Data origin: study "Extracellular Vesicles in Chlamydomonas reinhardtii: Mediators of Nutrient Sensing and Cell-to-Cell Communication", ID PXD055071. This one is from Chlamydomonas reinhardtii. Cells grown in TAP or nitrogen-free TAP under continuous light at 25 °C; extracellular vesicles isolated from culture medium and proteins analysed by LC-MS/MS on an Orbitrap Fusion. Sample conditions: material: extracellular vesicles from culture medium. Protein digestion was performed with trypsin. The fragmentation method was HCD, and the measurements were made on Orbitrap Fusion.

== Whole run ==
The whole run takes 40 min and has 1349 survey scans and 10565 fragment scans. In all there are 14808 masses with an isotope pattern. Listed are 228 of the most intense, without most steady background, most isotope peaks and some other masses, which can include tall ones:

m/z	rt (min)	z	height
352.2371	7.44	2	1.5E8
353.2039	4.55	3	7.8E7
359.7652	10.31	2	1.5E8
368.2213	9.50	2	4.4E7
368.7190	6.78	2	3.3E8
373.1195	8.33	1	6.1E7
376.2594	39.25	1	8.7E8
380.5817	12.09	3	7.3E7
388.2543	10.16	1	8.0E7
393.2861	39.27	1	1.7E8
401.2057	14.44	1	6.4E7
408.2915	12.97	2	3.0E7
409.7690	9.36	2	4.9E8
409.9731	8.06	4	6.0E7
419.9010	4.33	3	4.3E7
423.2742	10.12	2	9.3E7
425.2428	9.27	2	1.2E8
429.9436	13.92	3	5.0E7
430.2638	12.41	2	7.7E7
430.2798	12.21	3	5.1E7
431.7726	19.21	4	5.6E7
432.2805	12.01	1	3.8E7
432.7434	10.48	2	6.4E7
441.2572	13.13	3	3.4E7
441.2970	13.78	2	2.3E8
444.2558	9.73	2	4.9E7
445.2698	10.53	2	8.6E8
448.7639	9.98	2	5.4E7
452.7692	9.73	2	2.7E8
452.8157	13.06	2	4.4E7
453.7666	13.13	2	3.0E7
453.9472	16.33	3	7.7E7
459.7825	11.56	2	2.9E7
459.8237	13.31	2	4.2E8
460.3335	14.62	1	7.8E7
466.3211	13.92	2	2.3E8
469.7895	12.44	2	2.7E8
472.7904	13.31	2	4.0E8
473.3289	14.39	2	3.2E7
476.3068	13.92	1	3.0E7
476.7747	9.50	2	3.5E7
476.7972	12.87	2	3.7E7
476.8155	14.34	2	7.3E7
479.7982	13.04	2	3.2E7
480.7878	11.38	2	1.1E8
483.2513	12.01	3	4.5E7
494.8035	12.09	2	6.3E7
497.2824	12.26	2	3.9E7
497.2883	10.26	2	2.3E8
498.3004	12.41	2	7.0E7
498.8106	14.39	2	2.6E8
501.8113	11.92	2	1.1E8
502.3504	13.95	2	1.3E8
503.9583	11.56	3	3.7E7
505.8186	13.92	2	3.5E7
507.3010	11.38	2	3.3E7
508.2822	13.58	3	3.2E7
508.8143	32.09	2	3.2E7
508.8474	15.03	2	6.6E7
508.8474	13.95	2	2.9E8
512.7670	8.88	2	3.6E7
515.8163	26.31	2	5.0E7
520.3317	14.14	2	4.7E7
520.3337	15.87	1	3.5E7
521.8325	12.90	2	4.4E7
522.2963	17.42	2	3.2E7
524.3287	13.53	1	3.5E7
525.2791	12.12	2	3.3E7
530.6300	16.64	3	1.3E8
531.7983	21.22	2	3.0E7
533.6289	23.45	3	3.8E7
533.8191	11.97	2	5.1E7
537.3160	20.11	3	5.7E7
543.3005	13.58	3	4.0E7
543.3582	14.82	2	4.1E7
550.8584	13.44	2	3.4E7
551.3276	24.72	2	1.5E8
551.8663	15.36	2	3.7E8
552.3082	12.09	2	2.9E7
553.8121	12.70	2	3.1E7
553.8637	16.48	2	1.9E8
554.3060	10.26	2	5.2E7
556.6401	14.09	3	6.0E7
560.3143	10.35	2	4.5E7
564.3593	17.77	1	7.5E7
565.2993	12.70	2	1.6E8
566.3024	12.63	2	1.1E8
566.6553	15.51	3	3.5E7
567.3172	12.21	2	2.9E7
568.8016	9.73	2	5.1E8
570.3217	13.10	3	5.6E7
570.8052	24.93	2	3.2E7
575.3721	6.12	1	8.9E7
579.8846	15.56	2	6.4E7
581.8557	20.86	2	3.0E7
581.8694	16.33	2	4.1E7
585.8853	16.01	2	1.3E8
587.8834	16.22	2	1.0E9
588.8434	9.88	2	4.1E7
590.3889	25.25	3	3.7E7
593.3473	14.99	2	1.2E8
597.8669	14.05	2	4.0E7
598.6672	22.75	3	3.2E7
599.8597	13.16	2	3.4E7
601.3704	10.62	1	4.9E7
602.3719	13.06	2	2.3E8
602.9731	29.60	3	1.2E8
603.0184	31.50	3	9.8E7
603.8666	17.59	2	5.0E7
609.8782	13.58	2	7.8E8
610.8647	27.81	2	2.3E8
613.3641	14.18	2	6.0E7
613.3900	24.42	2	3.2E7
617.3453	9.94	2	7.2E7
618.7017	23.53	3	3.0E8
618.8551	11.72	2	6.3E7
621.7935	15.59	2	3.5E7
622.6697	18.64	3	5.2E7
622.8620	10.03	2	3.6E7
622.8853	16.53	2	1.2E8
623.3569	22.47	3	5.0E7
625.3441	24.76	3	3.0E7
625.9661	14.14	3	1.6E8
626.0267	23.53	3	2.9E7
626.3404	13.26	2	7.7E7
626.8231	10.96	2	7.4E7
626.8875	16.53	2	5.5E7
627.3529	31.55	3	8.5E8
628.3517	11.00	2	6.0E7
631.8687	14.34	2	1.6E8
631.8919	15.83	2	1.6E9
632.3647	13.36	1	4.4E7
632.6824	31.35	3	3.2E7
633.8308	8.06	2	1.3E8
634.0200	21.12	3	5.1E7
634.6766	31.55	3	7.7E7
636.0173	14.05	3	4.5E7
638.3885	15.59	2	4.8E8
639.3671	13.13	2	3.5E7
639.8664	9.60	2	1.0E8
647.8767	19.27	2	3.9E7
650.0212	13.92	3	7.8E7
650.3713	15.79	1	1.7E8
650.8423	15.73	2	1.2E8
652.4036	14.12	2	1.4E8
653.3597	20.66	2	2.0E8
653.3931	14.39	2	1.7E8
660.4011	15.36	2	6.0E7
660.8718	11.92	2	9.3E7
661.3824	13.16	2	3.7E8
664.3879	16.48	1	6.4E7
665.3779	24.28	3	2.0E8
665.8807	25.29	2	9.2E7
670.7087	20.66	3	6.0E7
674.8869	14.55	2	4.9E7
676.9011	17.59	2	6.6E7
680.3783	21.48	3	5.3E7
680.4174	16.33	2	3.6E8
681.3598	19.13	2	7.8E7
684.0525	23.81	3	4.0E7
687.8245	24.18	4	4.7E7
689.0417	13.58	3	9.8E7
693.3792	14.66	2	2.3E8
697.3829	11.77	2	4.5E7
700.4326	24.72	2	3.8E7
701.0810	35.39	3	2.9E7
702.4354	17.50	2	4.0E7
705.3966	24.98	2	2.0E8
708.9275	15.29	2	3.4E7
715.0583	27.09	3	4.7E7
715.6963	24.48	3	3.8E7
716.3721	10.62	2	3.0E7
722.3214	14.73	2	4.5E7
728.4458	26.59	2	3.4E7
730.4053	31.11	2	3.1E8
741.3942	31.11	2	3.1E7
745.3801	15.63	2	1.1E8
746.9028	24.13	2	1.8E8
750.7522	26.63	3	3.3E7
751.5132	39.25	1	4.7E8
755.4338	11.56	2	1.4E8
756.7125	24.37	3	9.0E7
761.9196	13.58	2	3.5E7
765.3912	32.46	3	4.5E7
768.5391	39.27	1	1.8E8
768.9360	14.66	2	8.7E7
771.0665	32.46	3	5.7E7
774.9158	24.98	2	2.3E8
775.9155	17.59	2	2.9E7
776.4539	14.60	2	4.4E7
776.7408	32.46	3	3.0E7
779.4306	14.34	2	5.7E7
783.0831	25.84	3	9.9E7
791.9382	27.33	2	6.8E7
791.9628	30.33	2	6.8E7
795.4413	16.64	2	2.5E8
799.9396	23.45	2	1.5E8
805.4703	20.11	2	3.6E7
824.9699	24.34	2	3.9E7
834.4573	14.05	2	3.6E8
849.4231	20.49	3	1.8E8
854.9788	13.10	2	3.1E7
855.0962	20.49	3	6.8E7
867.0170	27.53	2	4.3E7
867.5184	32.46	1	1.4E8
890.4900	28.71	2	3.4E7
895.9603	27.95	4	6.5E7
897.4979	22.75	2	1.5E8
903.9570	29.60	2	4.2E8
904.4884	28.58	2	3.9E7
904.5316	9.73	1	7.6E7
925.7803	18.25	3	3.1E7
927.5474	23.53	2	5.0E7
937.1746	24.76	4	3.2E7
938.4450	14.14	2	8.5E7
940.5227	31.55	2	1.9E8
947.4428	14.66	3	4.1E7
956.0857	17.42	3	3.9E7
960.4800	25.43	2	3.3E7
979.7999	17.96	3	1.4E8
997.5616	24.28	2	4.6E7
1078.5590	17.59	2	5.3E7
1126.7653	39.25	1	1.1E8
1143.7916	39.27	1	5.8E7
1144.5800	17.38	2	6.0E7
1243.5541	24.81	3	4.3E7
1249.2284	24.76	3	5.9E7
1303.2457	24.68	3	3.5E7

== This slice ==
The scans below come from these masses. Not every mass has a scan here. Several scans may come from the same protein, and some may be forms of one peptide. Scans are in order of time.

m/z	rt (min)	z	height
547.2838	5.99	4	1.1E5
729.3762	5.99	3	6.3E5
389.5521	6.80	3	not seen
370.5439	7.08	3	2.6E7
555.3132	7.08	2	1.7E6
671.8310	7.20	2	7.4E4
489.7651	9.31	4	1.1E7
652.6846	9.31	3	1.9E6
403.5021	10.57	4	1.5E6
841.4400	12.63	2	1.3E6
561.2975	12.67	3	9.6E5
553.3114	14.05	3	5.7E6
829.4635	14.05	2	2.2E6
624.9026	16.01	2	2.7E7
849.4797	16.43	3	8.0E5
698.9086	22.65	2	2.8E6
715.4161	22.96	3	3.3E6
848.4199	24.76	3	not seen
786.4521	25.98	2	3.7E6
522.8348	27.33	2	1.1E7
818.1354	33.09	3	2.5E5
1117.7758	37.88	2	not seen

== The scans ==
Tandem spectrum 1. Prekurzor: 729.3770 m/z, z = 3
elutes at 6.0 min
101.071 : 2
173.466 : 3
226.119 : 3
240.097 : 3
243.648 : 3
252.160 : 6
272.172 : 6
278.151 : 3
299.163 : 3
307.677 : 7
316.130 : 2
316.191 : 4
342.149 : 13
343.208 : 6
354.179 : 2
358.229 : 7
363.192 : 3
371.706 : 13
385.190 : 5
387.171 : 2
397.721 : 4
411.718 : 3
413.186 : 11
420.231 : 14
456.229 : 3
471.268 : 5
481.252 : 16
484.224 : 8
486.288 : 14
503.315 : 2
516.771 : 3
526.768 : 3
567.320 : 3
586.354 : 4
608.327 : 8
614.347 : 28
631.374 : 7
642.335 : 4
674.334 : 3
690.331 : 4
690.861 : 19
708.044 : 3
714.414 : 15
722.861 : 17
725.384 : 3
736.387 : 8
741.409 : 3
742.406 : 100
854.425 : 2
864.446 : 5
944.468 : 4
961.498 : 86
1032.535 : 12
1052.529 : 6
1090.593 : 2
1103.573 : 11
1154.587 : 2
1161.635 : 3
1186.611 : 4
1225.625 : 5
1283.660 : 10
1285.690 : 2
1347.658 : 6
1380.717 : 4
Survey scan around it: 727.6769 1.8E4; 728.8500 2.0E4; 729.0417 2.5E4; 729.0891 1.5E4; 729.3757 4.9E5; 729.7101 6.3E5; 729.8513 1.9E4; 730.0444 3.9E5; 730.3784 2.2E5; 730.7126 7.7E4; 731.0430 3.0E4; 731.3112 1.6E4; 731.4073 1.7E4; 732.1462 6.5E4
Match: [TMT6plex]-QQQQPPM[Oxidation]AAPQQHQAPR
Est. probability: 0.99
Protein: Transmembrane protein (CHLRE_09g405250v5, A0A2K3DF75)
Fragment assignments: 101.07 imm. Q | 226.12 internal QP | 272.17 y2+ | 316.13 internal PM[Oxidation]A | 342.15 internal PPM[Oxidation] | 343.21 y3+ | 354.18 internal QQP | 358.23 b1+ | 387.17 internal PM[Oxidation]AA | 413.19 internal PPM[Oxidation]A | 471.27 y4+ | 481.25 y8++ | 484.22 internal PPM[Oxidation]AA | 486.29 b2+ | 516.77 y9++ | 586.35 a3+ | 608.33 y5+ | 614.35 b3+ | 642.34 y12-CH4SO++ | 674.33 y12++ | 690.33 internal PQQHQA | 690.86 y13-CH4SO++ | 708.04 prec-CH4SO+++ | 714.41 a4+ | 722.86 y13++ | 725.38 b4-NH3+ | 736.39 y6+ | 742.41 b4+ | 864.45 y7+ | 944.47 y8-NH3+ | 961.50 y8+ | 1032.54 y9+ | 1090.59 b8-CH4SO+ | 1103.57 y10+ | 1154.59 b8+ | 1186.61 y11-CH4SO+ | 1225.63 b9+ | 1283.66 y12-CH4SO+ | 1347.66 y12+ | 1380.72 y13-CH4SO+

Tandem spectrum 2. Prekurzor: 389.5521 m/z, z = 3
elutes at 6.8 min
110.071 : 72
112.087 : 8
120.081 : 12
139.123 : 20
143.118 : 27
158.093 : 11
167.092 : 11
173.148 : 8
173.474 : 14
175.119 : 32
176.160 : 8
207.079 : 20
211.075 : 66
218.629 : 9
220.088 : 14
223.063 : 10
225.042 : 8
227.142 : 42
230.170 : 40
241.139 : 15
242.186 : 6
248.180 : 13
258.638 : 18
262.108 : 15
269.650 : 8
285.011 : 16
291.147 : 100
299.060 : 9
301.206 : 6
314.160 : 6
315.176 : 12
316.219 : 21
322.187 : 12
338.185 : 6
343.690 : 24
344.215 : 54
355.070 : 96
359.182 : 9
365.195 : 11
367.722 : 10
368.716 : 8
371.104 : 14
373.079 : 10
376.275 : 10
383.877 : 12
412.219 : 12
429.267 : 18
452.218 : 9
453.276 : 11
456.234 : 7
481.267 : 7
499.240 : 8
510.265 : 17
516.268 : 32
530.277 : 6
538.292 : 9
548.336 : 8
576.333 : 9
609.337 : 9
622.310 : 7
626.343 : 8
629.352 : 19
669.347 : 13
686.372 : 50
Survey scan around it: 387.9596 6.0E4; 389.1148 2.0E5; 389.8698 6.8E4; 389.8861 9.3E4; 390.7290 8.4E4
Match: [TMT6plex]-NHGIH[Carbamidomethyl]FR
Est. probability: 0.90
Protein: Ribulose bisphosphate carboxylase large chain (rbcL, P00877)
Fragment assignments: 110.07 imm. H | 112.09 imm. R-NH3 | 120.08 imm. F | 158.09 y1-NH3+ | 175.12 y1+ | 230.17 intact tag | 241.14 b2++ | 258.64 y3++ | 269.65 b3++ | 315.18 y4++ | 316.22 a1+ | 322.19 y2+ | 343.69 y5++ | 344.22 b1+ | 365.20 internal GIH[Carbamidomethyl] | 383.88 prec-NH3+++ | 412.22 y6++ | 453.28 a2+ | 481.27 b2+ | 499.24 y3-NH3+ | 516.27 y3+ | 538.29 b3+ | 629.35 y4+ | 669.35 y5-NH3+ | 686.37 y5+

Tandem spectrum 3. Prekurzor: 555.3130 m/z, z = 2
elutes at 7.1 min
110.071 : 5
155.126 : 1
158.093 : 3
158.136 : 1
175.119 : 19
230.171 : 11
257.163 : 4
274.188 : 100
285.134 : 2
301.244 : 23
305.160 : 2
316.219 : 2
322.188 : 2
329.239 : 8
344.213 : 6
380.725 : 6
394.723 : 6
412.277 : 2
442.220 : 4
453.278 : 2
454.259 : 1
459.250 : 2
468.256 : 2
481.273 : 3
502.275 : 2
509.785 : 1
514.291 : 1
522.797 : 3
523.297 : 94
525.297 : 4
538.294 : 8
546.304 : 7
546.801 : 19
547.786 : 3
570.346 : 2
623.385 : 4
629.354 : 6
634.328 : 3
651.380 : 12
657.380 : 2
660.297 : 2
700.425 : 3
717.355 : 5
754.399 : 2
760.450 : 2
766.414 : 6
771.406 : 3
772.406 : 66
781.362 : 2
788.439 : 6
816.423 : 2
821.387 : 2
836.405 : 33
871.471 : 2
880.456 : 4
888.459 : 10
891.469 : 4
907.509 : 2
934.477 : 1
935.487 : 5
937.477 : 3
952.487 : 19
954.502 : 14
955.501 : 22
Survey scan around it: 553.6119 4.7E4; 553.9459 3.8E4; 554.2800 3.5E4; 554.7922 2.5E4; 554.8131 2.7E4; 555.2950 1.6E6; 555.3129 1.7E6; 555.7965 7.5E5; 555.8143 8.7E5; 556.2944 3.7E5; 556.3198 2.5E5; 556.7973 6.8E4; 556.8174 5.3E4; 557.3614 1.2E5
Against scan 2, this peptide measures about 57.02 Da lighter. Shared peaks include that scan's b1+, b2+, b3+, y1+ and y2+. Moved by the same mass: that scan's y3+ to 459.25, y5+ to 629.35.
Match: [TMT6plex]-NHGIHFR
Est. probability: 0.99
Protein: Ribulose bisphosphate carboxylase large chain (rbcL, P00877)
Fragment assignments: 110.07 imm. H | 158.09 y1-NH3+ | 175.12 y1+ | 230.17 intact tag | 305.16 y2-NH3+ | 316.22 a1+ | 322.19 y2+ | 344.21 b1+ | 394.72 b5++ | 442.22 y3-NH3+ | 453.28 a2+ | 459.25 y3+ | 468.26 b6++ | 481.27 b2+ | 538.29 b3+ | 546.30 prec-H2O++ | 546.80 prec-NH3++ | 623.39 a4+ | 629.35 y5+ | 651.38 b4+ | 766.41 y6+ | 771.41 b5-NH3+ | 788.44 b5+

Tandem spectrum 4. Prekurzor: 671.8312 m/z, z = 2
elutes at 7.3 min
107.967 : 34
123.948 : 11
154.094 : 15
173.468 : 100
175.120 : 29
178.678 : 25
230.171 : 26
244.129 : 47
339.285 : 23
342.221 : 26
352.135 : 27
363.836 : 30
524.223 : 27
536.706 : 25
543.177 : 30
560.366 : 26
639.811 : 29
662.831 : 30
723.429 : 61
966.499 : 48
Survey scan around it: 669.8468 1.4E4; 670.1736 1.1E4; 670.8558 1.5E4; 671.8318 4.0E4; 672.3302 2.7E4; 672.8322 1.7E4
Match: none found

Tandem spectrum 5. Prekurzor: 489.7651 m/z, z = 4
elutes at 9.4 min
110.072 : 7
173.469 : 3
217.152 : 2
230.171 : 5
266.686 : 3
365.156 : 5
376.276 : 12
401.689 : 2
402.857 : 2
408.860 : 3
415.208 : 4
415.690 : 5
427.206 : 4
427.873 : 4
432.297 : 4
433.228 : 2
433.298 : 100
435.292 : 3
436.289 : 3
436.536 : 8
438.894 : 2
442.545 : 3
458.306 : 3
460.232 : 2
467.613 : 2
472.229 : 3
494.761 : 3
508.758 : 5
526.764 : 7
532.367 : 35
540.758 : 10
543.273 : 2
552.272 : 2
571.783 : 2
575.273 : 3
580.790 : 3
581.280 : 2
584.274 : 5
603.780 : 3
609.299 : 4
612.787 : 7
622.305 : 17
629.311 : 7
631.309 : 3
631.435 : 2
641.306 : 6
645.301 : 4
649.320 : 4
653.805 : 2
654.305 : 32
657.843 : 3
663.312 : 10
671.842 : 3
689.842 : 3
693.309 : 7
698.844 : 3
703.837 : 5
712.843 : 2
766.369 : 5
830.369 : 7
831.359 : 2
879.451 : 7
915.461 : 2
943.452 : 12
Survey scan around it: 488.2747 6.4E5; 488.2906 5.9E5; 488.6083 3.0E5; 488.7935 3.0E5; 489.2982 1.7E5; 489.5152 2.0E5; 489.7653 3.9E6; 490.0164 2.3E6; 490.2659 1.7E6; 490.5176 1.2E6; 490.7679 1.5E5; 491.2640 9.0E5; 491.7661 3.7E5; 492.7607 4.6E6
Match: [TMT6plex]-M[Oxidation]SGGDHLHSGTVVGK[TMT6plex]
Est. probability: 0.99
Protein: Ribulose bisphosphate carboxylase large chain (rbcL, P00877)
Fragment assignments: 110.07 imm. H | 217.15 y2++ | 230.17 intact tag | 266.69 y3++ | 376.28 y1+ | 408.86 b10+++ | 415.69 b6++ | 433.30 y2+ | 442.55 b11+++ | 472.23 b7++ | 532.37 y3+ | 540.76 b8++ | 575.27 b9-H2O++ | 584.27 b9++ | 603.78 b10-H2O++ | 612.79 b10++ | 629.31 b5-CH4SO+ | 631.44 y4+ | 654.31 b11-H2O++ | 663.31 b11++ | 693.31 b5+ | 703.84 b12-H2O++ | 712.84 b12++ | 766.37 b6-CH4SO+ | 830.37 b6+ | 879.45 b7-CH4SO+ | 915.46 a7+ | 943.45 b7+

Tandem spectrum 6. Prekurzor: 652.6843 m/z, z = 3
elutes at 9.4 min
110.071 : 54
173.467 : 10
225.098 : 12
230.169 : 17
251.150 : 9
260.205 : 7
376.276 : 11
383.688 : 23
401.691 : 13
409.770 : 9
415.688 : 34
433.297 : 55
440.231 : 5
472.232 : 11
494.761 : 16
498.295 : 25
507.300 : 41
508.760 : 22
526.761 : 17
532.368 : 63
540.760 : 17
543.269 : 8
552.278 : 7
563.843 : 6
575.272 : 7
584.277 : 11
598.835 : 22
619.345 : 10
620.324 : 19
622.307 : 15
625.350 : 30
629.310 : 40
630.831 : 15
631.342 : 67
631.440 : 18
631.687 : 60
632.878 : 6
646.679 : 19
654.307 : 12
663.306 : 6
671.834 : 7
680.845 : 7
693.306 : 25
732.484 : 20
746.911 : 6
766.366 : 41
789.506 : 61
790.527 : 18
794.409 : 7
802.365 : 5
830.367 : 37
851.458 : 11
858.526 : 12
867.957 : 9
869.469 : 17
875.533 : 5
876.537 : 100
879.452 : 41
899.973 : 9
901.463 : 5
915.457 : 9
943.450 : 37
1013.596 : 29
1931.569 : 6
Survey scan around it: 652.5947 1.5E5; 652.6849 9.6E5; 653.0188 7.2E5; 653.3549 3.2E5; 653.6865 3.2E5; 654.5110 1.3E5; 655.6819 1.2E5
The same neutral mass as scan 5, at another charge and at about the same time. The peaks in common include scan 5's b7++, b8++, b9++, b11++, y1+, y2+, y3+ and y4+.
Match: [TMT6plex]-M[Oxidation]SGGDHLHSGTVVGK[TMT6plex]
Est. probability: 0.99
Protein: Ribulose bisphosphate carboxylase large chain (rbcL, P00877)
Fragment assignments: 110.07 imm. H | 225.10 internal HS | 230.17 intact tag | 251.15 internal HL | 376.28 y1+ | 415.69 b6++ | 433.30 y2+ | 472.23 b7++ | 498.30 y8-H2O++ | 507.30 y8++ | 532.37 y3+ | 540.76 b8++ | 563.84 y9++ | 575.27 b9-H2O++ | 584.28 b9++ | 629.31 b5-CH4SO+ | 631.44 y4+ | 646.68 prec-H2O+++ | 654.31 b11-H2O++ | 663.31 b11++ | 693.31 b5+ | 732.48 y5+ | 746.91 y13++ | 766.37 b6-CH4SO+ | 789.51 y6+ | 830.37 b6+ | 858.53 y7-H2O+ | 876.54 y7+ | 879.45 b7-CH4SO+ | 915.46 a7+ | 943.45 b7+ | 1013.60 y8+

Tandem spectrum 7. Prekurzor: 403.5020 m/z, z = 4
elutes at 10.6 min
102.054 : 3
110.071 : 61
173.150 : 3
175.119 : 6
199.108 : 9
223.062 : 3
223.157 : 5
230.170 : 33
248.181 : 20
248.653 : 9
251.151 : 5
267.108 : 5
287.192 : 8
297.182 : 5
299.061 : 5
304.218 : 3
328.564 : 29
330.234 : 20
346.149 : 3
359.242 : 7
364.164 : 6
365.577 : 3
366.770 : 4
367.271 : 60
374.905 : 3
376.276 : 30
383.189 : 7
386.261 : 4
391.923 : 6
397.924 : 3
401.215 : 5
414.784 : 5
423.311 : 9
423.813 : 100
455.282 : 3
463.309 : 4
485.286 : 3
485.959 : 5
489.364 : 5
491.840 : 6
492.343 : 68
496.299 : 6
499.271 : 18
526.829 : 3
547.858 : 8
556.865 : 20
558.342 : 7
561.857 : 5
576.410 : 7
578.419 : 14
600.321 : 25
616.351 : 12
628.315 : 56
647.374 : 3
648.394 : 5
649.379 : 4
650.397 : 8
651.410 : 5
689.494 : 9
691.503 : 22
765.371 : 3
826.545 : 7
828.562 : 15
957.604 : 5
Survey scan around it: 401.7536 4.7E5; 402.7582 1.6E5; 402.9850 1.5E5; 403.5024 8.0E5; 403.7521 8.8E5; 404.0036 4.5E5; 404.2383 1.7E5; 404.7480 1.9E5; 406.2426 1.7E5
Match: [TMT6plex]-GDPEHLK[TMT6plex]K[TMT6plex]
Est. probability: 0.95
Protein: Intraflagellar transport protein 56 (DYF13, A8JA42)
Fragment assignments: 102.05 imm. E | 110.07 imm. H | 223.16 internal HL-CO | 230.17 intact tag | 251.15 internal HL | 267.11 internal EH | 287.19 b1+ | 328.56 y4+++ | 346.15 internal PEH-H2O | 364.16 internal PEH | 367.27 y2++ | 376.28 y1+ | 383.19 b5++ | 423.81 y3++ | 492.34 y4++ | 499.27 b3+ | 547.86 y5-H2O++ | 556.87 y5++ | 600.32 a4+ | 628.32 b4+ | 765.37 b5+

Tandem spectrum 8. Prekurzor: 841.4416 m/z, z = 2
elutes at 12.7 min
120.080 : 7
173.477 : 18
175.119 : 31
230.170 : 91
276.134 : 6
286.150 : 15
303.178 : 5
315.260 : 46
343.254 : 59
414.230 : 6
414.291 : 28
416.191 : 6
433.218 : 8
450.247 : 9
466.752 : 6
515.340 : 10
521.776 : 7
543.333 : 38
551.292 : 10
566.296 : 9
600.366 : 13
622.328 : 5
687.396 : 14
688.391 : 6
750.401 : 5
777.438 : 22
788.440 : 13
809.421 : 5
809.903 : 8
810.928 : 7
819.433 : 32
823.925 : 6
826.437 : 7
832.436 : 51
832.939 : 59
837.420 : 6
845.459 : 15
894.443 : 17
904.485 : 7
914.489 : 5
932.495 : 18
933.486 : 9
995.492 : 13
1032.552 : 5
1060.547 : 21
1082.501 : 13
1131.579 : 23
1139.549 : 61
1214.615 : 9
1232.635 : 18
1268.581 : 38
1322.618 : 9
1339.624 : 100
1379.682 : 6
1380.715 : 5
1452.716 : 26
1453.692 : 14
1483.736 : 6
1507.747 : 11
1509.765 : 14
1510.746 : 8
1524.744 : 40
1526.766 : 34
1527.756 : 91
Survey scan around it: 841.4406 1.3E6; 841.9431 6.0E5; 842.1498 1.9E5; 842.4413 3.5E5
Match: [TMT6plex]-IAEGSTGSQATFQR
Est. probability: 0.99
Protein: V-type proton ATPase subunit G (CHLRE_11g468550v5, A8JC42)
Fragment assignments: 120.08 imm. F | 175.12 y1+ | 230.17 intact tag | 276.13 internal FQ | 286.15 y2-NH3+ | 303.18 y2+ | 315.26 a1+ | 343.25 b1+ | 414.29 b2+ | 433.22 y3-NH3+ | 450.25 y3+ | 515.34 a3+ | 543.33 b3+ | 551.29 y4+ | 600.37 b4+ | 622.33 y5+ | 687.40 b5+ | 750.40 y6+ | 788.44 b6+ | 832.44 prec-H2O++ | 832.94 prec-NH3++ | 837.42 y7+ | 845.46 b7+ | 894.44 y8+ | 914.49 b8-H2O+ | 932.50 b8+ | 995.49 y9+ | 1032.55 a9+ | 1060.55 b9+ | 1131.58 b10+ | 1139.55 y11+ | 1214.62 b11-H2O+ | 1232.64 b11+ | 1268.58 y12+ | 1322.62 y13-NH3+ | 1339.62 y13+ | 1379.68 b12+ | 1507.75 b13+

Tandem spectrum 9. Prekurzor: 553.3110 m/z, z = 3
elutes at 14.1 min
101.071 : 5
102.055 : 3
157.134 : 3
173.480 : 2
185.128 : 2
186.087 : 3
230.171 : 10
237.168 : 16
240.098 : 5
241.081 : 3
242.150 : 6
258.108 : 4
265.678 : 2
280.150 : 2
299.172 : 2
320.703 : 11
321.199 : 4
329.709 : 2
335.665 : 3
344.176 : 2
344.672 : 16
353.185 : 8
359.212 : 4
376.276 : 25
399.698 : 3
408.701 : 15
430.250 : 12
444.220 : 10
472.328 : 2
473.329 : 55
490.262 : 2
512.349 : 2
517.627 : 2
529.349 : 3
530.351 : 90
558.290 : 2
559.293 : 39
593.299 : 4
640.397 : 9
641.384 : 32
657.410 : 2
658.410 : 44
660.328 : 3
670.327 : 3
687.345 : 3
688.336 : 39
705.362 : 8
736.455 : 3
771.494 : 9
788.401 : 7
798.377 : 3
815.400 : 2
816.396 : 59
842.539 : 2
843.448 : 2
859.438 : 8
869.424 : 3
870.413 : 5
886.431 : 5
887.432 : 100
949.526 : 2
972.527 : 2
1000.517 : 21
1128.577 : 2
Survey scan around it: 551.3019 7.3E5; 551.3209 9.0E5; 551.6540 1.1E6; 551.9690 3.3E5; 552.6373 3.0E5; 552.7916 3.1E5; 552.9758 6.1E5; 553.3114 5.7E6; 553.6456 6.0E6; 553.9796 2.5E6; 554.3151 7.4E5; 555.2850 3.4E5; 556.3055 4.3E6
Match: [TMT6plex]-EAEEQALQGPK[TMT6plex]
Est. probability: 0.99
Protein: Intraflagellar transport protein 56 (DYF13, A8JA42)
Fragment assignments: 101.07 imm. Q | 102.06 imm. E | 157.13 internal AL-CO | 185.13 internal AL | 186.09 internal QG | 230.17 intact tag | 237.17 y2++ | 240.10 internal EQ-H2O | 242.15 internal LQ | 258.11 internal EQ | 265.68 y3++ | 299.17 internal LQG | 329.71 y4++ | 359.21 b1+ | 376.28 y1+ | 430.25 b2+ | 473.33 y2+ | 530.35 y3+ | 559.29 b3+ | 640.40 y4-H2O+ | 641.38 y4-NH3+ | 658.41 y4+ | 670.33 b4-H2O+ | 688.34 b4+ | 771.49 y5+ | 788.40 a5+ | 798.38 b5-H2O+ | 816.40 b5+ | 842.54 y6+ | 859.44 a6+ | 869.42 b6-H2O+ | 870.41 b6-NH3+ | 887.43 b6+ | 972.53 a7+ | 1000.52 b7+ | 1128.58 b8+

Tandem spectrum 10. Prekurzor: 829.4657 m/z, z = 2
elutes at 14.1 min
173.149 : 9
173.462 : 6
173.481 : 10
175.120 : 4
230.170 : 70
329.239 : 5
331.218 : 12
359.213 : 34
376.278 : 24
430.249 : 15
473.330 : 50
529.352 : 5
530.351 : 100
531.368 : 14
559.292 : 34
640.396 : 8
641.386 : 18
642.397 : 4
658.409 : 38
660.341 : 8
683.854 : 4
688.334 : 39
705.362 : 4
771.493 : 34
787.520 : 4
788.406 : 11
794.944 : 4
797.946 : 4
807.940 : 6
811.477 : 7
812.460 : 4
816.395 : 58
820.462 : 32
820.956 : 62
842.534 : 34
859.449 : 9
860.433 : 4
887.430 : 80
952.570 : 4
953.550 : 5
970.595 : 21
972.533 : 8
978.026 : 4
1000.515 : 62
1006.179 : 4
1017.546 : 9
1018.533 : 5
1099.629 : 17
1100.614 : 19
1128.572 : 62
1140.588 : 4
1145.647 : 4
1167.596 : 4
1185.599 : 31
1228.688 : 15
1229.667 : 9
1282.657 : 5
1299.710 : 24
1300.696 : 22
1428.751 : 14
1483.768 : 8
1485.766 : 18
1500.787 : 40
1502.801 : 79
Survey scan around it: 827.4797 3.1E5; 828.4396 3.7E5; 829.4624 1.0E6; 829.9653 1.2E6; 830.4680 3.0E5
The same neutral mass as scan 9, at another charge and at about the same time. Shared peaks include scan 9's b7+, b8+, y1+, y2+, y3+, y4+, y5+ and y6+.
Match: [TMT6plex]-EAEEQALQGPK[TMT6plex]
Est. probability: 0.99
Protein: Intraflagellar transport protein 56 (DYF13, A8JA42)
Fragment assignments: 230.17 intact tag | 331.22 a1+ | 359.21 b1+ | 376.28 y1+ | 430.25 b2+ | 473.33 y2+ | 530.35 y3+ | 559.29 b3+ | 640.40 y4-H2O+ | 641.39 y4-NH3+ | 658.41 y4+ | 660.34 a4+ | 688.33 b4+ | 771.49 y5+ | 816.40 b5+ | 820.46 prec-H2O++ | 820.96 prec-NH3++ | 842.53 y6+ | 887.43 b6+ | 953.55 y7-NH3+ | 970.60 y7+ | 1000.52 b7+ | 1099.63 y8+ | 1128.57 b8+ | 1167.60 b9-H2O+ | 1185.60 b9+ | 1228.69 y9+ | 1282.66 b10+ | 1299.71 y10+

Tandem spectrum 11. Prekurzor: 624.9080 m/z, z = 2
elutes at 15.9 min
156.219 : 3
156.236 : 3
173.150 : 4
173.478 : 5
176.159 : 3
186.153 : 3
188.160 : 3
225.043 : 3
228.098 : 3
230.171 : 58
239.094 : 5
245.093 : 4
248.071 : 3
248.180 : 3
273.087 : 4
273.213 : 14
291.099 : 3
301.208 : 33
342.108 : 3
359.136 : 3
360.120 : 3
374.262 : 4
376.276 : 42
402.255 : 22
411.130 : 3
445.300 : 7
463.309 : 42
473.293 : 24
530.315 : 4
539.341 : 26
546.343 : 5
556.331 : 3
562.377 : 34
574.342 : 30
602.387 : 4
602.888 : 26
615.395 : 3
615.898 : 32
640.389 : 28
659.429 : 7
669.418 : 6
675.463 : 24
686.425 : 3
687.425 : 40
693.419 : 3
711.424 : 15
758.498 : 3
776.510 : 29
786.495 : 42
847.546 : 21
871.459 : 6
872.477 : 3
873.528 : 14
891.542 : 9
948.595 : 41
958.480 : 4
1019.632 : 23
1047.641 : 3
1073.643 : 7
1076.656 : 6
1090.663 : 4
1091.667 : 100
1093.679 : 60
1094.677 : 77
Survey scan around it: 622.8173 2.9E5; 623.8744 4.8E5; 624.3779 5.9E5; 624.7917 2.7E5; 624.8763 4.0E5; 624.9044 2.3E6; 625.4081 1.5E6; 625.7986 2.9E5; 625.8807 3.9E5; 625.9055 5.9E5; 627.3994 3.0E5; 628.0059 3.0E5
Match: no confident match

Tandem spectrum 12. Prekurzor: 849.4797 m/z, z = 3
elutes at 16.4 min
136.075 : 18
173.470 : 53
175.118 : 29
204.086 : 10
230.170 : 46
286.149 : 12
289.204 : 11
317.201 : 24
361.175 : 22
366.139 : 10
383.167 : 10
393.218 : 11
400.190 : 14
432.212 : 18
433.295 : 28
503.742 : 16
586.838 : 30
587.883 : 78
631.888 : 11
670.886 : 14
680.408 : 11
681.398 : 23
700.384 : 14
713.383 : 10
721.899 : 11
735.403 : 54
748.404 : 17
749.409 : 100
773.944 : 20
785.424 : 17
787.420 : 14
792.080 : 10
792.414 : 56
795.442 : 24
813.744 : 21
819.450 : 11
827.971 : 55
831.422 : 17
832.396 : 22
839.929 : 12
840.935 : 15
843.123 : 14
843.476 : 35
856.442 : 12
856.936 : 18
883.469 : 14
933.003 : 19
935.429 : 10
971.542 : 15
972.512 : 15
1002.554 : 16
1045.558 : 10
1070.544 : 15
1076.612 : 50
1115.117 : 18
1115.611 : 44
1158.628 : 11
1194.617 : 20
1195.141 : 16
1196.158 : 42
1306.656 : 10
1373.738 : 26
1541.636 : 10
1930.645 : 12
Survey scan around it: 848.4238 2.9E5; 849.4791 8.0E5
Match: [TMT6plex]-SPEGSQK[TMT6plex]PAEPAQVPQPIAR as its M+1 isotope
Est. probability: 0.75
Protein: Protein kinase domain-containing protein (CHLRE_02g117050v5, A0A2K3E3D1), if the peptide is right
Fragment assignments: 175.12 y1+ | 230.17 intact tag | 289.20 a1+ | 317.20 b1+ | 586.84 b7++ | 670.89 b9++ | 681.40 y6+ | 735.40 b10++ | 819.45 b12++ | 843.12 prec-H2O+++ | 843.48 prec-NH3+++ | 883.47 b13++ | 933.00 b14++ | 972.51 b15-H2O++ | 1045.56 b16++ | 1076.61 y10+ | 1115.12 y19++ | 1115.61 y19++ isotope | 1373.74 y13+

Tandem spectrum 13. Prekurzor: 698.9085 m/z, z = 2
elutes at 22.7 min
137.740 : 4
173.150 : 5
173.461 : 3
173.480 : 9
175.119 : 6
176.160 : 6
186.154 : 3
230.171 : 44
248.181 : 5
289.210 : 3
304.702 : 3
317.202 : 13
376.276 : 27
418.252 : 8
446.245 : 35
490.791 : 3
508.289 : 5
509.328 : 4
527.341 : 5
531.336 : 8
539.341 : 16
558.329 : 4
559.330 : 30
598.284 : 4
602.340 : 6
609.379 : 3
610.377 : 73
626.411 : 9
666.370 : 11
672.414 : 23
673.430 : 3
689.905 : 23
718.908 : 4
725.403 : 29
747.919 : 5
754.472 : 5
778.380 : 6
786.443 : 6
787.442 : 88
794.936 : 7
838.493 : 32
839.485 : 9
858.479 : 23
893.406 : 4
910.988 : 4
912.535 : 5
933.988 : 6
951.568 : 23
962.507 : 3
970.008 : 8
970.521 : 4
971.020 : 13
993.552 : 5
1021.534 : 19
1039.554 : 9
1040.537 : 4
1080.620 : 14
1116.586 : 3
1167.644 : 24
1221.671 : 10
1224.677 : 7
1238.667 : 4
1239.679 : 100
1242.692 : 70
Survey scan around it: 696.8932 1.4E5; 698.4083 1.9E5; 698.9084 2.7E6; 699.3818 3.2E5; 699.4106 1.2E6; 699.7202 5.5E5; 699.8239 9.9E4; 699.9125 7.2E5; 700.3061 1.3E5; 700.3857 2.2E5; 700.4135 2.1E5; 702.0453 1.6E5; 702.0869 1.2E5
Match: [TMT6plex]-SEILDAYK[TMT6plex]
Est. probability: 0.99
Protein: Small ribosomal subunit protein uS7c (rps7, P48267)
Fragment assignments: 230.17 intact tag | 289.21 a1+ | 317.20 b1+ | 376.28 y1+ | 418.25 a2+ | 446.25 b2+ | 531.34 a3+ | 539.34 y2+ | 559.33 b3+ | 610.38 y3+ | 672.41 b4+ | 689.91 prec-H2O++ | 725.40 y4+ | 787.44 b5+ | 838.49 y5+ | 858.48 b6+ | 951.57 y6+ | 993.55 a7+ | 1021.53 b7+ | 1080.62 y7+

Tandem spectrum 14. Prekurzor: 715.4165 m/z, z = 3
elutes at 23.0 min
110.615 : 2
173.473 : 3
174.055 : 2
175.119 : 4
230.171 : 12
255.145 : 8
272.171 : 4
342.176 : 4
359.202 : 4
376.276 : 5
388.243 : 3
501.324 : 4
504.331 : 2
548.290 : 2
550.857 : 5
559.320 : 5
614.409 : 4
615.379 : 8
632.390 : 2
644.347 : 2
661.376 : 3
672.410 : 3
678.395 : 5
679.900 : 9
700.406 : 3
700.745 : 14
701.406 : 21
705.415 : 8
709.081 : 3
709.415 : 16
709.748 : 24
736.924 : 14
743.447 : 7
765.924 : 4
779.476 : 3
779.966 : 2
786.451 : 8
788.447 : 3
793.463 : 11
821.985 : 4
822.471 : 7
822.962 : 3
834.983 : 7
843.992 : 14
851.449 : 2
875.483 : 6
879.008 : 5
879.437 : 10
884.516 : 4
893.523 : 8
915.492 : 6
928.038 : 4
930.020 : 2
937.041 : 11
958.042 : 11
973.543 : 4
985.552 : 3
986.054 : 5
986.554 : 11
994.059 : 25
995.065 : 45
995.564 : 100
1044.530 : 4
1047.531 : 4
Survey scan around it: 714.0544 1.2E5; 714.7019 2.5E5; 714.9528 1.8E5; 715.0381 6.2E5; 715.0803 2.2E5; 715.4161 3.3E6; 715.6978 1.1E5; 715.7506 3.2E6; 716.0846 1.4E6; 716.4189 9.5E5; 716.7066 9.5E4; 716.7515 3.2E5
Match: [TMT6plex]-GTLLEK[TMT6plex]EENITVSPR
Est. probability: 0.99
Protein: Photosystem I reaction center subunit III, chloroplastic (PSAF, P12356)
Fragment assignments: 175.12 y1+ | 230.17 intact tag | 255.15 y2-NH3+ | 272.17 y2+ | 342.18 y3-NH3+ | 359.20 y3+ | 388.24 b2+ | 501.32 b3+ | 550.86 b6++ | 559.32 y5+ | 614.41 b4+ | 615.38 b7++ | 672.41 y6+ | 679.90 b8++ | 701.41 y10++ | 709.42 prec-H2O+++ | 709.75 prec-NH3+++ | 736.92 b9++ | 743.45 b5+ | 765.92 y11++ | 786.45 y7+ | 793.46 b10++ | 822.47 y12++ | 834.98 b11-H2O++ | 843.99 b11++ | 879.01 y13++ | 884.52 b12-H2O++ | 893.52 b12++ | 915.49 y8+ | 928.04 b13-H2O++ | 937.04 b13++ | 985.55 b14++ | 986.05 b14++ isotope | 1044.53 y9+

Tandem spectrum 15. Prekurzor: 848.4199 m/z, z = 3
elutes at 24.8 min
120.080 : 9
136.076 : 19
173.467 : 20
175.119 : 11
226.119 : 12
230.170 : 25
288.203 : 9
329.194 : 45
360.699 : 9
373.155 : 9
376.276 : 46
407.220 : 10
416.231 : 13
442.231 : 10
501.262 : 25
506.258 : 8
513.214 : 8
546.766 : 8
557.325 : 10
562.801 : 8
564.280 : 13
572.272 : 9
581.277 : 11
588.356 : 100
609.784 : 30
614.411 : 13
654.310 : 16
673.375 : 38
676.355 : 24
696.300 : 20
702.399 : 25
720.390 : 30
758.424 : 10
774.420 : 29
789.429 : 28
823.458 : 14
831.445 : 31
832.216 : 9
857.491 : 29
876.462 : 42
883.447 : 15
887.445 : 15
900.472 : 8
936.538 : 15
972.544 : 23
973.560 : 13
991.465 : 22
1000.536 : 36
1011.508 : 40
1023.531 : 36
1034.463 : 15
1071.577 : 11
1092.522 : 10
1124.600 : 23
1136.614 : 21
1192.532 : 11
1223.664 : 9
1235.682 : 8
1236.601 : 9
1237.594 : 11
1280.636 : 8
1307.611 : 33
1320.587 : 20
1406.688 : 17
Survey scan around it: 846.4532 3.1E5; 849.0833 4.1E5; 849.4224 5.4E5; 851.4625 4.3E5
Match: [TMT6plex]-AQQYYQLVGASASEC[Carbamidomethyl]DTIPGR
Est. probability: 0.99
Protein: Intraflagellar transport protein 56 (DYF13, A8JA42)
Fragment assignments: 136.08 imm. Y | 175.12 y1+ | 230.17 intact tag | 329.19 y3+ | 557.33 b3+ | 720.39 b4+ | 883.45 b5+ | 1011.51 b6+ | 1034.46 y9+ | 1124.60 b7+ | 1192.53 y11+ | 1223.66 b8+ | 1320.59 y13+

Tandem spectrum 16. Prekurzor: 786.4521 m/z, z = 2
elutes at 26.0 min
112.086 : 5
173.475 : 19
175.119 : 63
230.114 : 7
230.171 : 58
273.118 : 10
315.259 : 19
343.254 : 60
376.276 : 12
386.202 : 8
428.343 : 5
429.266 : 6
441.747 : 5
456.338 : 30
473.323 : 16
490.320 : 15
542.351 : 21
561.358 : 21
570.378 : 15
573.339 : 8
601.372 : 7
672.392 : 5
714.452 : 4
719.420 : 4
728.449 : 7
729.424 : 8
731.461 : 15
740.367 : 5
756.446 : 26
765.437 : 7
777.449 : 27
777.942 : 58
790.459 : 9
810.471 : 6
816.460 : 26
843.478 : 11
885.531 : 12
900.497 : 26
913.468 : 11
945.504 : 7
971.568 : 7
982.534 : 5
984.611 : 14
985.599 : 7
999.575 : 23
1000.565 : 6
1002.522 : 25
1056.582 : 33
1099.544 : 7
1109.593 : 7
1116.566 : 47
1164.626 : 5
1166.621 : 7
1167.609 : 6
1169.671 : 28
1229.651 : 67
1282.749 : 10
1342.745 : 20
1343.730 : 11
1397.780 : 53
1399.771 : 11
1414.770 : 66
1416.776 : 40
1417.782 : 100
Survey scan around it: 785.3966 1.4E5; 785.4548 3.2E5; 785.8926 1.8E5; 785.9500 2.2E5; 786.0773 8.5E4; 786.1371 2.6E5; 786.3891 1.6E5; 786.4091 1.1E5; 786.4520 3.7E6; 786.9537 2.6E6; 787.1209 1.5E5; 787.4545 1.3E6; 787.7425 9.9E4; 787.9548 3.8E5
Match: [TMT6plex]-LLNGESGVGLIDR
Est. probability: 0.99
Protein: 3-oxoacyl-[acyl-carrier-protein] synthase (CHLRE_11g467723v5, A0A2K3D7U3)
Fragment assignments: 112.09 imm. R-NH3 | 175.12 y1+ | 230.17 intact tag | 273.12 y2-NH3+ | 315.26 a1+ | 343.25 b1+ | 386.20 y3-NH3+ | 428.34 a2+ | 456.34 b2+ | 570.38 b3+ | 573.34 y5+ | 728.45 a5+ | 729.42 y7+ | 756.45 b5+ | 777.45 prec-H2O++ | 777.94 prec-NH3++ | 816.46 y8+ | 843.48 b6+ | 900.50 b7+ | 945.50 y9+ | 971.57 a8+ | 982.53 b8-NH3+ | 999.58 b8+ | 1002.52 y10+ | 1056.58 b9+ | 1099.54 y11-NH3+ | 1116.57 y11+ | 1169.67 b10+ | 1229.65 y12+ | 1282.75 b11+ | 1397.78 b12+

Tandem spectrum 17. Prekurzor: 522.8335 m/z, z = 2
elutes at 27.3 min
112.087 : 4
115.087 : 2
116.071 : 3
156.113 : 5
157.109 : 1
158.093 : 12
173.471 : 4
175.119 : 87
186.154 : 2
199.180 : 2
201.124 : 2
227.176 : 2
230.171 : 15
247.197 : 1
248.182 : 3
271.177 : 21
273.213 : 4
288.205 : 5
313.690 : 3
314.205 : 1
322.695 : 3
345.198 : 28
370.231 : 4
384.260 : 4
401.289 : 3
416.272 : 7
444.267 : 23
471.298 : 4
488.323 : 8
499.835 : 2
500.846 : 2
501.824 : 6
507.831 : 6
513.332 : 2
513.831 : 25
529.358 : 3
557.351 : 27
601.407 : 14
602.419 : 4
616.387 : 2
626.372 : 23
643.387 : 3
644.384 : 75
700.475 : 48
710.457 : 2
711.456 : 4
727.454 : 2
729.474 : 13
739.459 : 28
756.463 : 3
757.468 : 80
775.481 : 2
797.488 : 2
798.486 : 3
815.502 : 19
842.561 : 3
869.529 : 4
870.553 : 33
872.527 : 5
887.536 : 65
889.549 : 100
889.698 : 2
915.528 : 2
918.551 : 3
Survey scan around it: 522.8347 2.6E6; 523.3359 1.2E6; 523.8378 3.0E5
Match: [TMT6plex]-DVISLLR
Est. probability: 0.99
Protein: Intraflagellar transport protein 56 (DYF13, A8JA42)
Fragment assignments: 112.09 imm. R-NH3 | 157.11 y1-H2O+ | 158.09 y1-NH3+ | 175.12 y1+ | 199.18 internal LL-CO | 201.12 internal IS | 227.18 internal LL | 230.17 intact tag | 271.18 y2-NH3+ | 288.21 y2+ | 345.20 b1+ | 384.26 y3-NH3+ | 401.29 y3+ | 416.27 a2+ | 444.27 b2+ | 471.30 y4-NH3+ | 488.32 y4+ | 513.83 prec-H2O++ | 529.36 a3+ | 557.35 b3+ | 601.41 y5+ | 616.39 a4+ | 626.37 b4-H2O+ | 644.38 b4+ | 700.48 y6+ | 729.47 a5+ | 739.46 b5-H2O+ | 757.47 b5+ | 842.56 a6+ | 870.55 b6+

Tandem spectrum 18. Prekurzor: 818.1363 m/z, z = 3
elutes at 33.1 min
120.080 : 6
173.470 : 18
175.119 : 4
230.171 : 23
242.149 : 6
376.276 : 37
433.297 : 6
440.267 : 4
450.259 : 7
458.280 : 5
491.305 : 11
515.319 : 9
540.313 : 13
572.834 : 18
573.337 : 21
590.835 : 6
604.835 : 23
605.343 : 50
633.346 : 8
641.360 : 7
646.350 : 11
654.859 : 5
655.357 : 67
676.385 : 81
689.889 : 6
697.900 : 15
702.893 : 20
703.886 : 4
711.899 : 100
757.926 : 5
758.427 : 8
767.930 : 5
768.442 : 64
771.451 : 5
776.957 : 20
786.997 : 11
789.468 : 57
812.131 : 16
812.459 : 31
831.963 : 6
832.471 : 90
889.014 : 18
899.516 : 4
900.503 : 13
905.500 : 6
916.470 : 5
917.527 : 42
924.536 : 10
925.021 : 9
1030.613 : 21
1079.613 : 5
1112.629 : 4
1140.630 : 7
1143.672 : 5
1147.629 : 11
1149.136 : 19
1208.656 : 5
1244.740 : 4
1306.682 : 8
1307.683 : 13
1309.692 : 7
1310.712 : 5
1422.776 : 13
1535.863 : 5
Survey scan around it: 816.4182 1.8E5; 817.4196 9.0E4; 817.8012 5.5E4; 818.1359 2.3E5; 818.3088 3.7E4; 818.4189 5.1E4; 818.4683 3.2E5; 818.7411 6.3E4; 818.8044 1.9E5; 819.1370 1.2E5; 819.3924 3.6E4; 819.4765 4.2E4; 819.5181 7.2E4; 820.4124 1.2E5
Match: [TMT6plex]-YK[TMT6plex]EAEETLLQIANDK[TMT6plex]
Est. probability: 0.99
Protein: Intraflagellar transport protein 56 (DYF13, A8JA42)
Fragment assignments: 230.17 intact tag | 242.15 internal LQ | 376.28 y1+ | 440.27 b3++ | 450.26 y6-H2O++ | 491.31 y2+ | 540.31 b5++ | 604.84 b6++ | 605.34 y3+ | 646.35 b7-H2O++ | 655.36 b7++ | 676.39 y4+ | 702.89 b8-H2O++ | 711.90 b8++ | 768.44 b9++ | 771.45 y5-H2O+ | 789.47 y5+ | 812.13 prec-H2O+++ | 812.46 prec-NH3+++ | 832.47 b10++ | 889.01 b11++ | 899.52 y6-H2O+ | 900.50 y6-NH3+ | 917.53 y6+ | 924.54 b12++ | 1030.61 y7+ | 1079.61 b5+ | 1208.66 b6+ | 1244.74 y9+ | 1309.69 b7+ | 1422.78 b8+ | 1535.86 b9+

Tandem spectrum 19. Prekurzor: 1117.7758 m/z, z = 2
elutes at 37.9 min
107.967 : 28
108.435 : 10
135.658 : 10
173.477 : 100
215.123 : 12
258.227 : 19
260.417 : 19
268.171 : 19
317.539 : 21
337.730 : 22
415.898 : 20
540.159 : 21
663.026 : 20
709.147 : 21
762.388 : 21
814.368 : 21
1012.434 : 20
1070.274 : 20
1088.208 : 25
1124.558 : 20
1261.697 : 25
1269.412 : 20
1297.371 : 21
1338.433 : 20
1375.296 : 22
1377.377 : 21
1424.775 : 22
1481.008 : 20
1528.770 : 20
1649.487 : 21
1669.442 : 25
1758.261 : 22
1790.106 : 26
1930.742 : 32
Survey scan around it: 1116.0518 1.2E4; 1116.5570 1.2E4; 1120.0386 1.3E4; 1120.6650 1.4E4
Match: unknown

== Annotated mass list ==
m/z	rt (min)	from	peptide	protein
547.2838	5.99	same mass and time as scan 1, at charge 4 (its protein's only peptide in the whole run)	[TMT6plex]-QQQQPPM[Oxidation]AAPQQHQAPR	Transmembrane protein (A0A2K3DF75) (rests on one peptide)
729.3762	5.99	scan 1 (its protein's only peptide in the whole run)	[TMT6plex]-QQQQPPM[Oxidation]AAPQQHQAPR	Transmembrane protein (A0A2K3DF75) (rests on one peptide)
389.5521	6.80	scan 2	[TMT6plex]-NHGIH[Carbamidomethyl]FR	rbcL
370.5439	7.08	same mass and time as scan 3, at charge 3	[TMT6plex]-NHGIHFR	rbcL
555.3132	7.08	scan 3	[TMT6plex]-NHGIHFR	rbcL
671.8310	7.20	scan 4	no label	-
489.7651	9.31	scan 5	[TMT6plex]-M[Oxidation]SGGDHLHSGTVVGK[TMT6plex]	rbcL
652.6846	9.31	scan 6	[TMT6plex]-M[Oxidation]SGGDHLHSGTVVGK[TMT6plex]	rbcL
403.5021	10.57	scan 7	[TMT6plex]-GDPEHLK[TMT6plex]K[TMT6plex]	DYF13
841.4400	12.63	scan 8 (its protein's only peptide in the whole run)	[TMT6plex]-IAEGSTGSQATFQR	V-type proton ATPase subunit G (A8JC42) (rests on one peptide)
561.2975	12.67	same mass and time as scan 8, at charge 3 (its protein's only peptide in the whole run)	[TMT6plex]-IAEGSTGSQATFQR	V-type proton ATPase subunit G (A8JC42) (rests on one peptide)
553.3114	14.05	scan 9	[TMT6plex]-EAEEQALQGPK[TMT6plex]	DYF13
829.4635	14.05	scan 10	[TMT6plex]-EAEEQALQGPK[TMT6plex]	DYF13
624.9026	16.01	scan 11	no label	-
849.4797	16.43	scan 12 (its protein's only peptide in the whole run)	[TMT6plex]-SPEGSQK[TMT6plex]PAEPAQVPQPIAR as its M+1 isotope (uncertain)	Protein kinase domain-containing protein (A0A2K3E3D1), if the peptide is right (rests on one peptide)
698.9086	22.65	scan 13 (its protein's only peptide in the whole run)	[TMT6plex]-SEILDAYK[TMT6plex]	rps7 (rests on one peptide)
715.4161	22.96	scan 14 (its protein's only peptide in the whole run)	[TMT6plex]-GTLLEK[TMT6plex]EENITVSPR	PSAF (rests on one peptide)
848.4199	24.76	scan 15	[TMT6plex]-AQQYYQLVGASASEC[Carbamidomethyl]DTIPGR	DYF13
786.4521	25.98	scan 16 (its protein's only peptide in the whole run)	[TMT6plex]-LLNGESGVGLIDR	3-oxoacyl-[acyl-carrier-protein] synthase (A0A2K3D7U3) (rests on one peptide)
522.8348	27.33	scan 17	[TMT6plex]-DVISLLR	DYF13
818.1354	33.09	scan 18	[TMT6plex]-YK[TMT6plex]EAEETLLQIANDK[TMT6plex]	DYF13
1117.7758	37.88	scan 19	no label	-

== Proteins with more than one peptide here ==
- Scans 2, 3, 5 and 6: 2 peptides of Ribulose bisphosphate carboxylase large chain (rbcL, P00877). These scans cover residues 306-312 and 320-334 of its 475 residues.
- Scans 7, 9, 10, 15, 17 and 18: 5 peptides of Intraflagellar transport protein 56 (DYF13, A8JA42). These scans cover residues 109-119, 334-362, 409-423 and 523-529 of its 555 residues.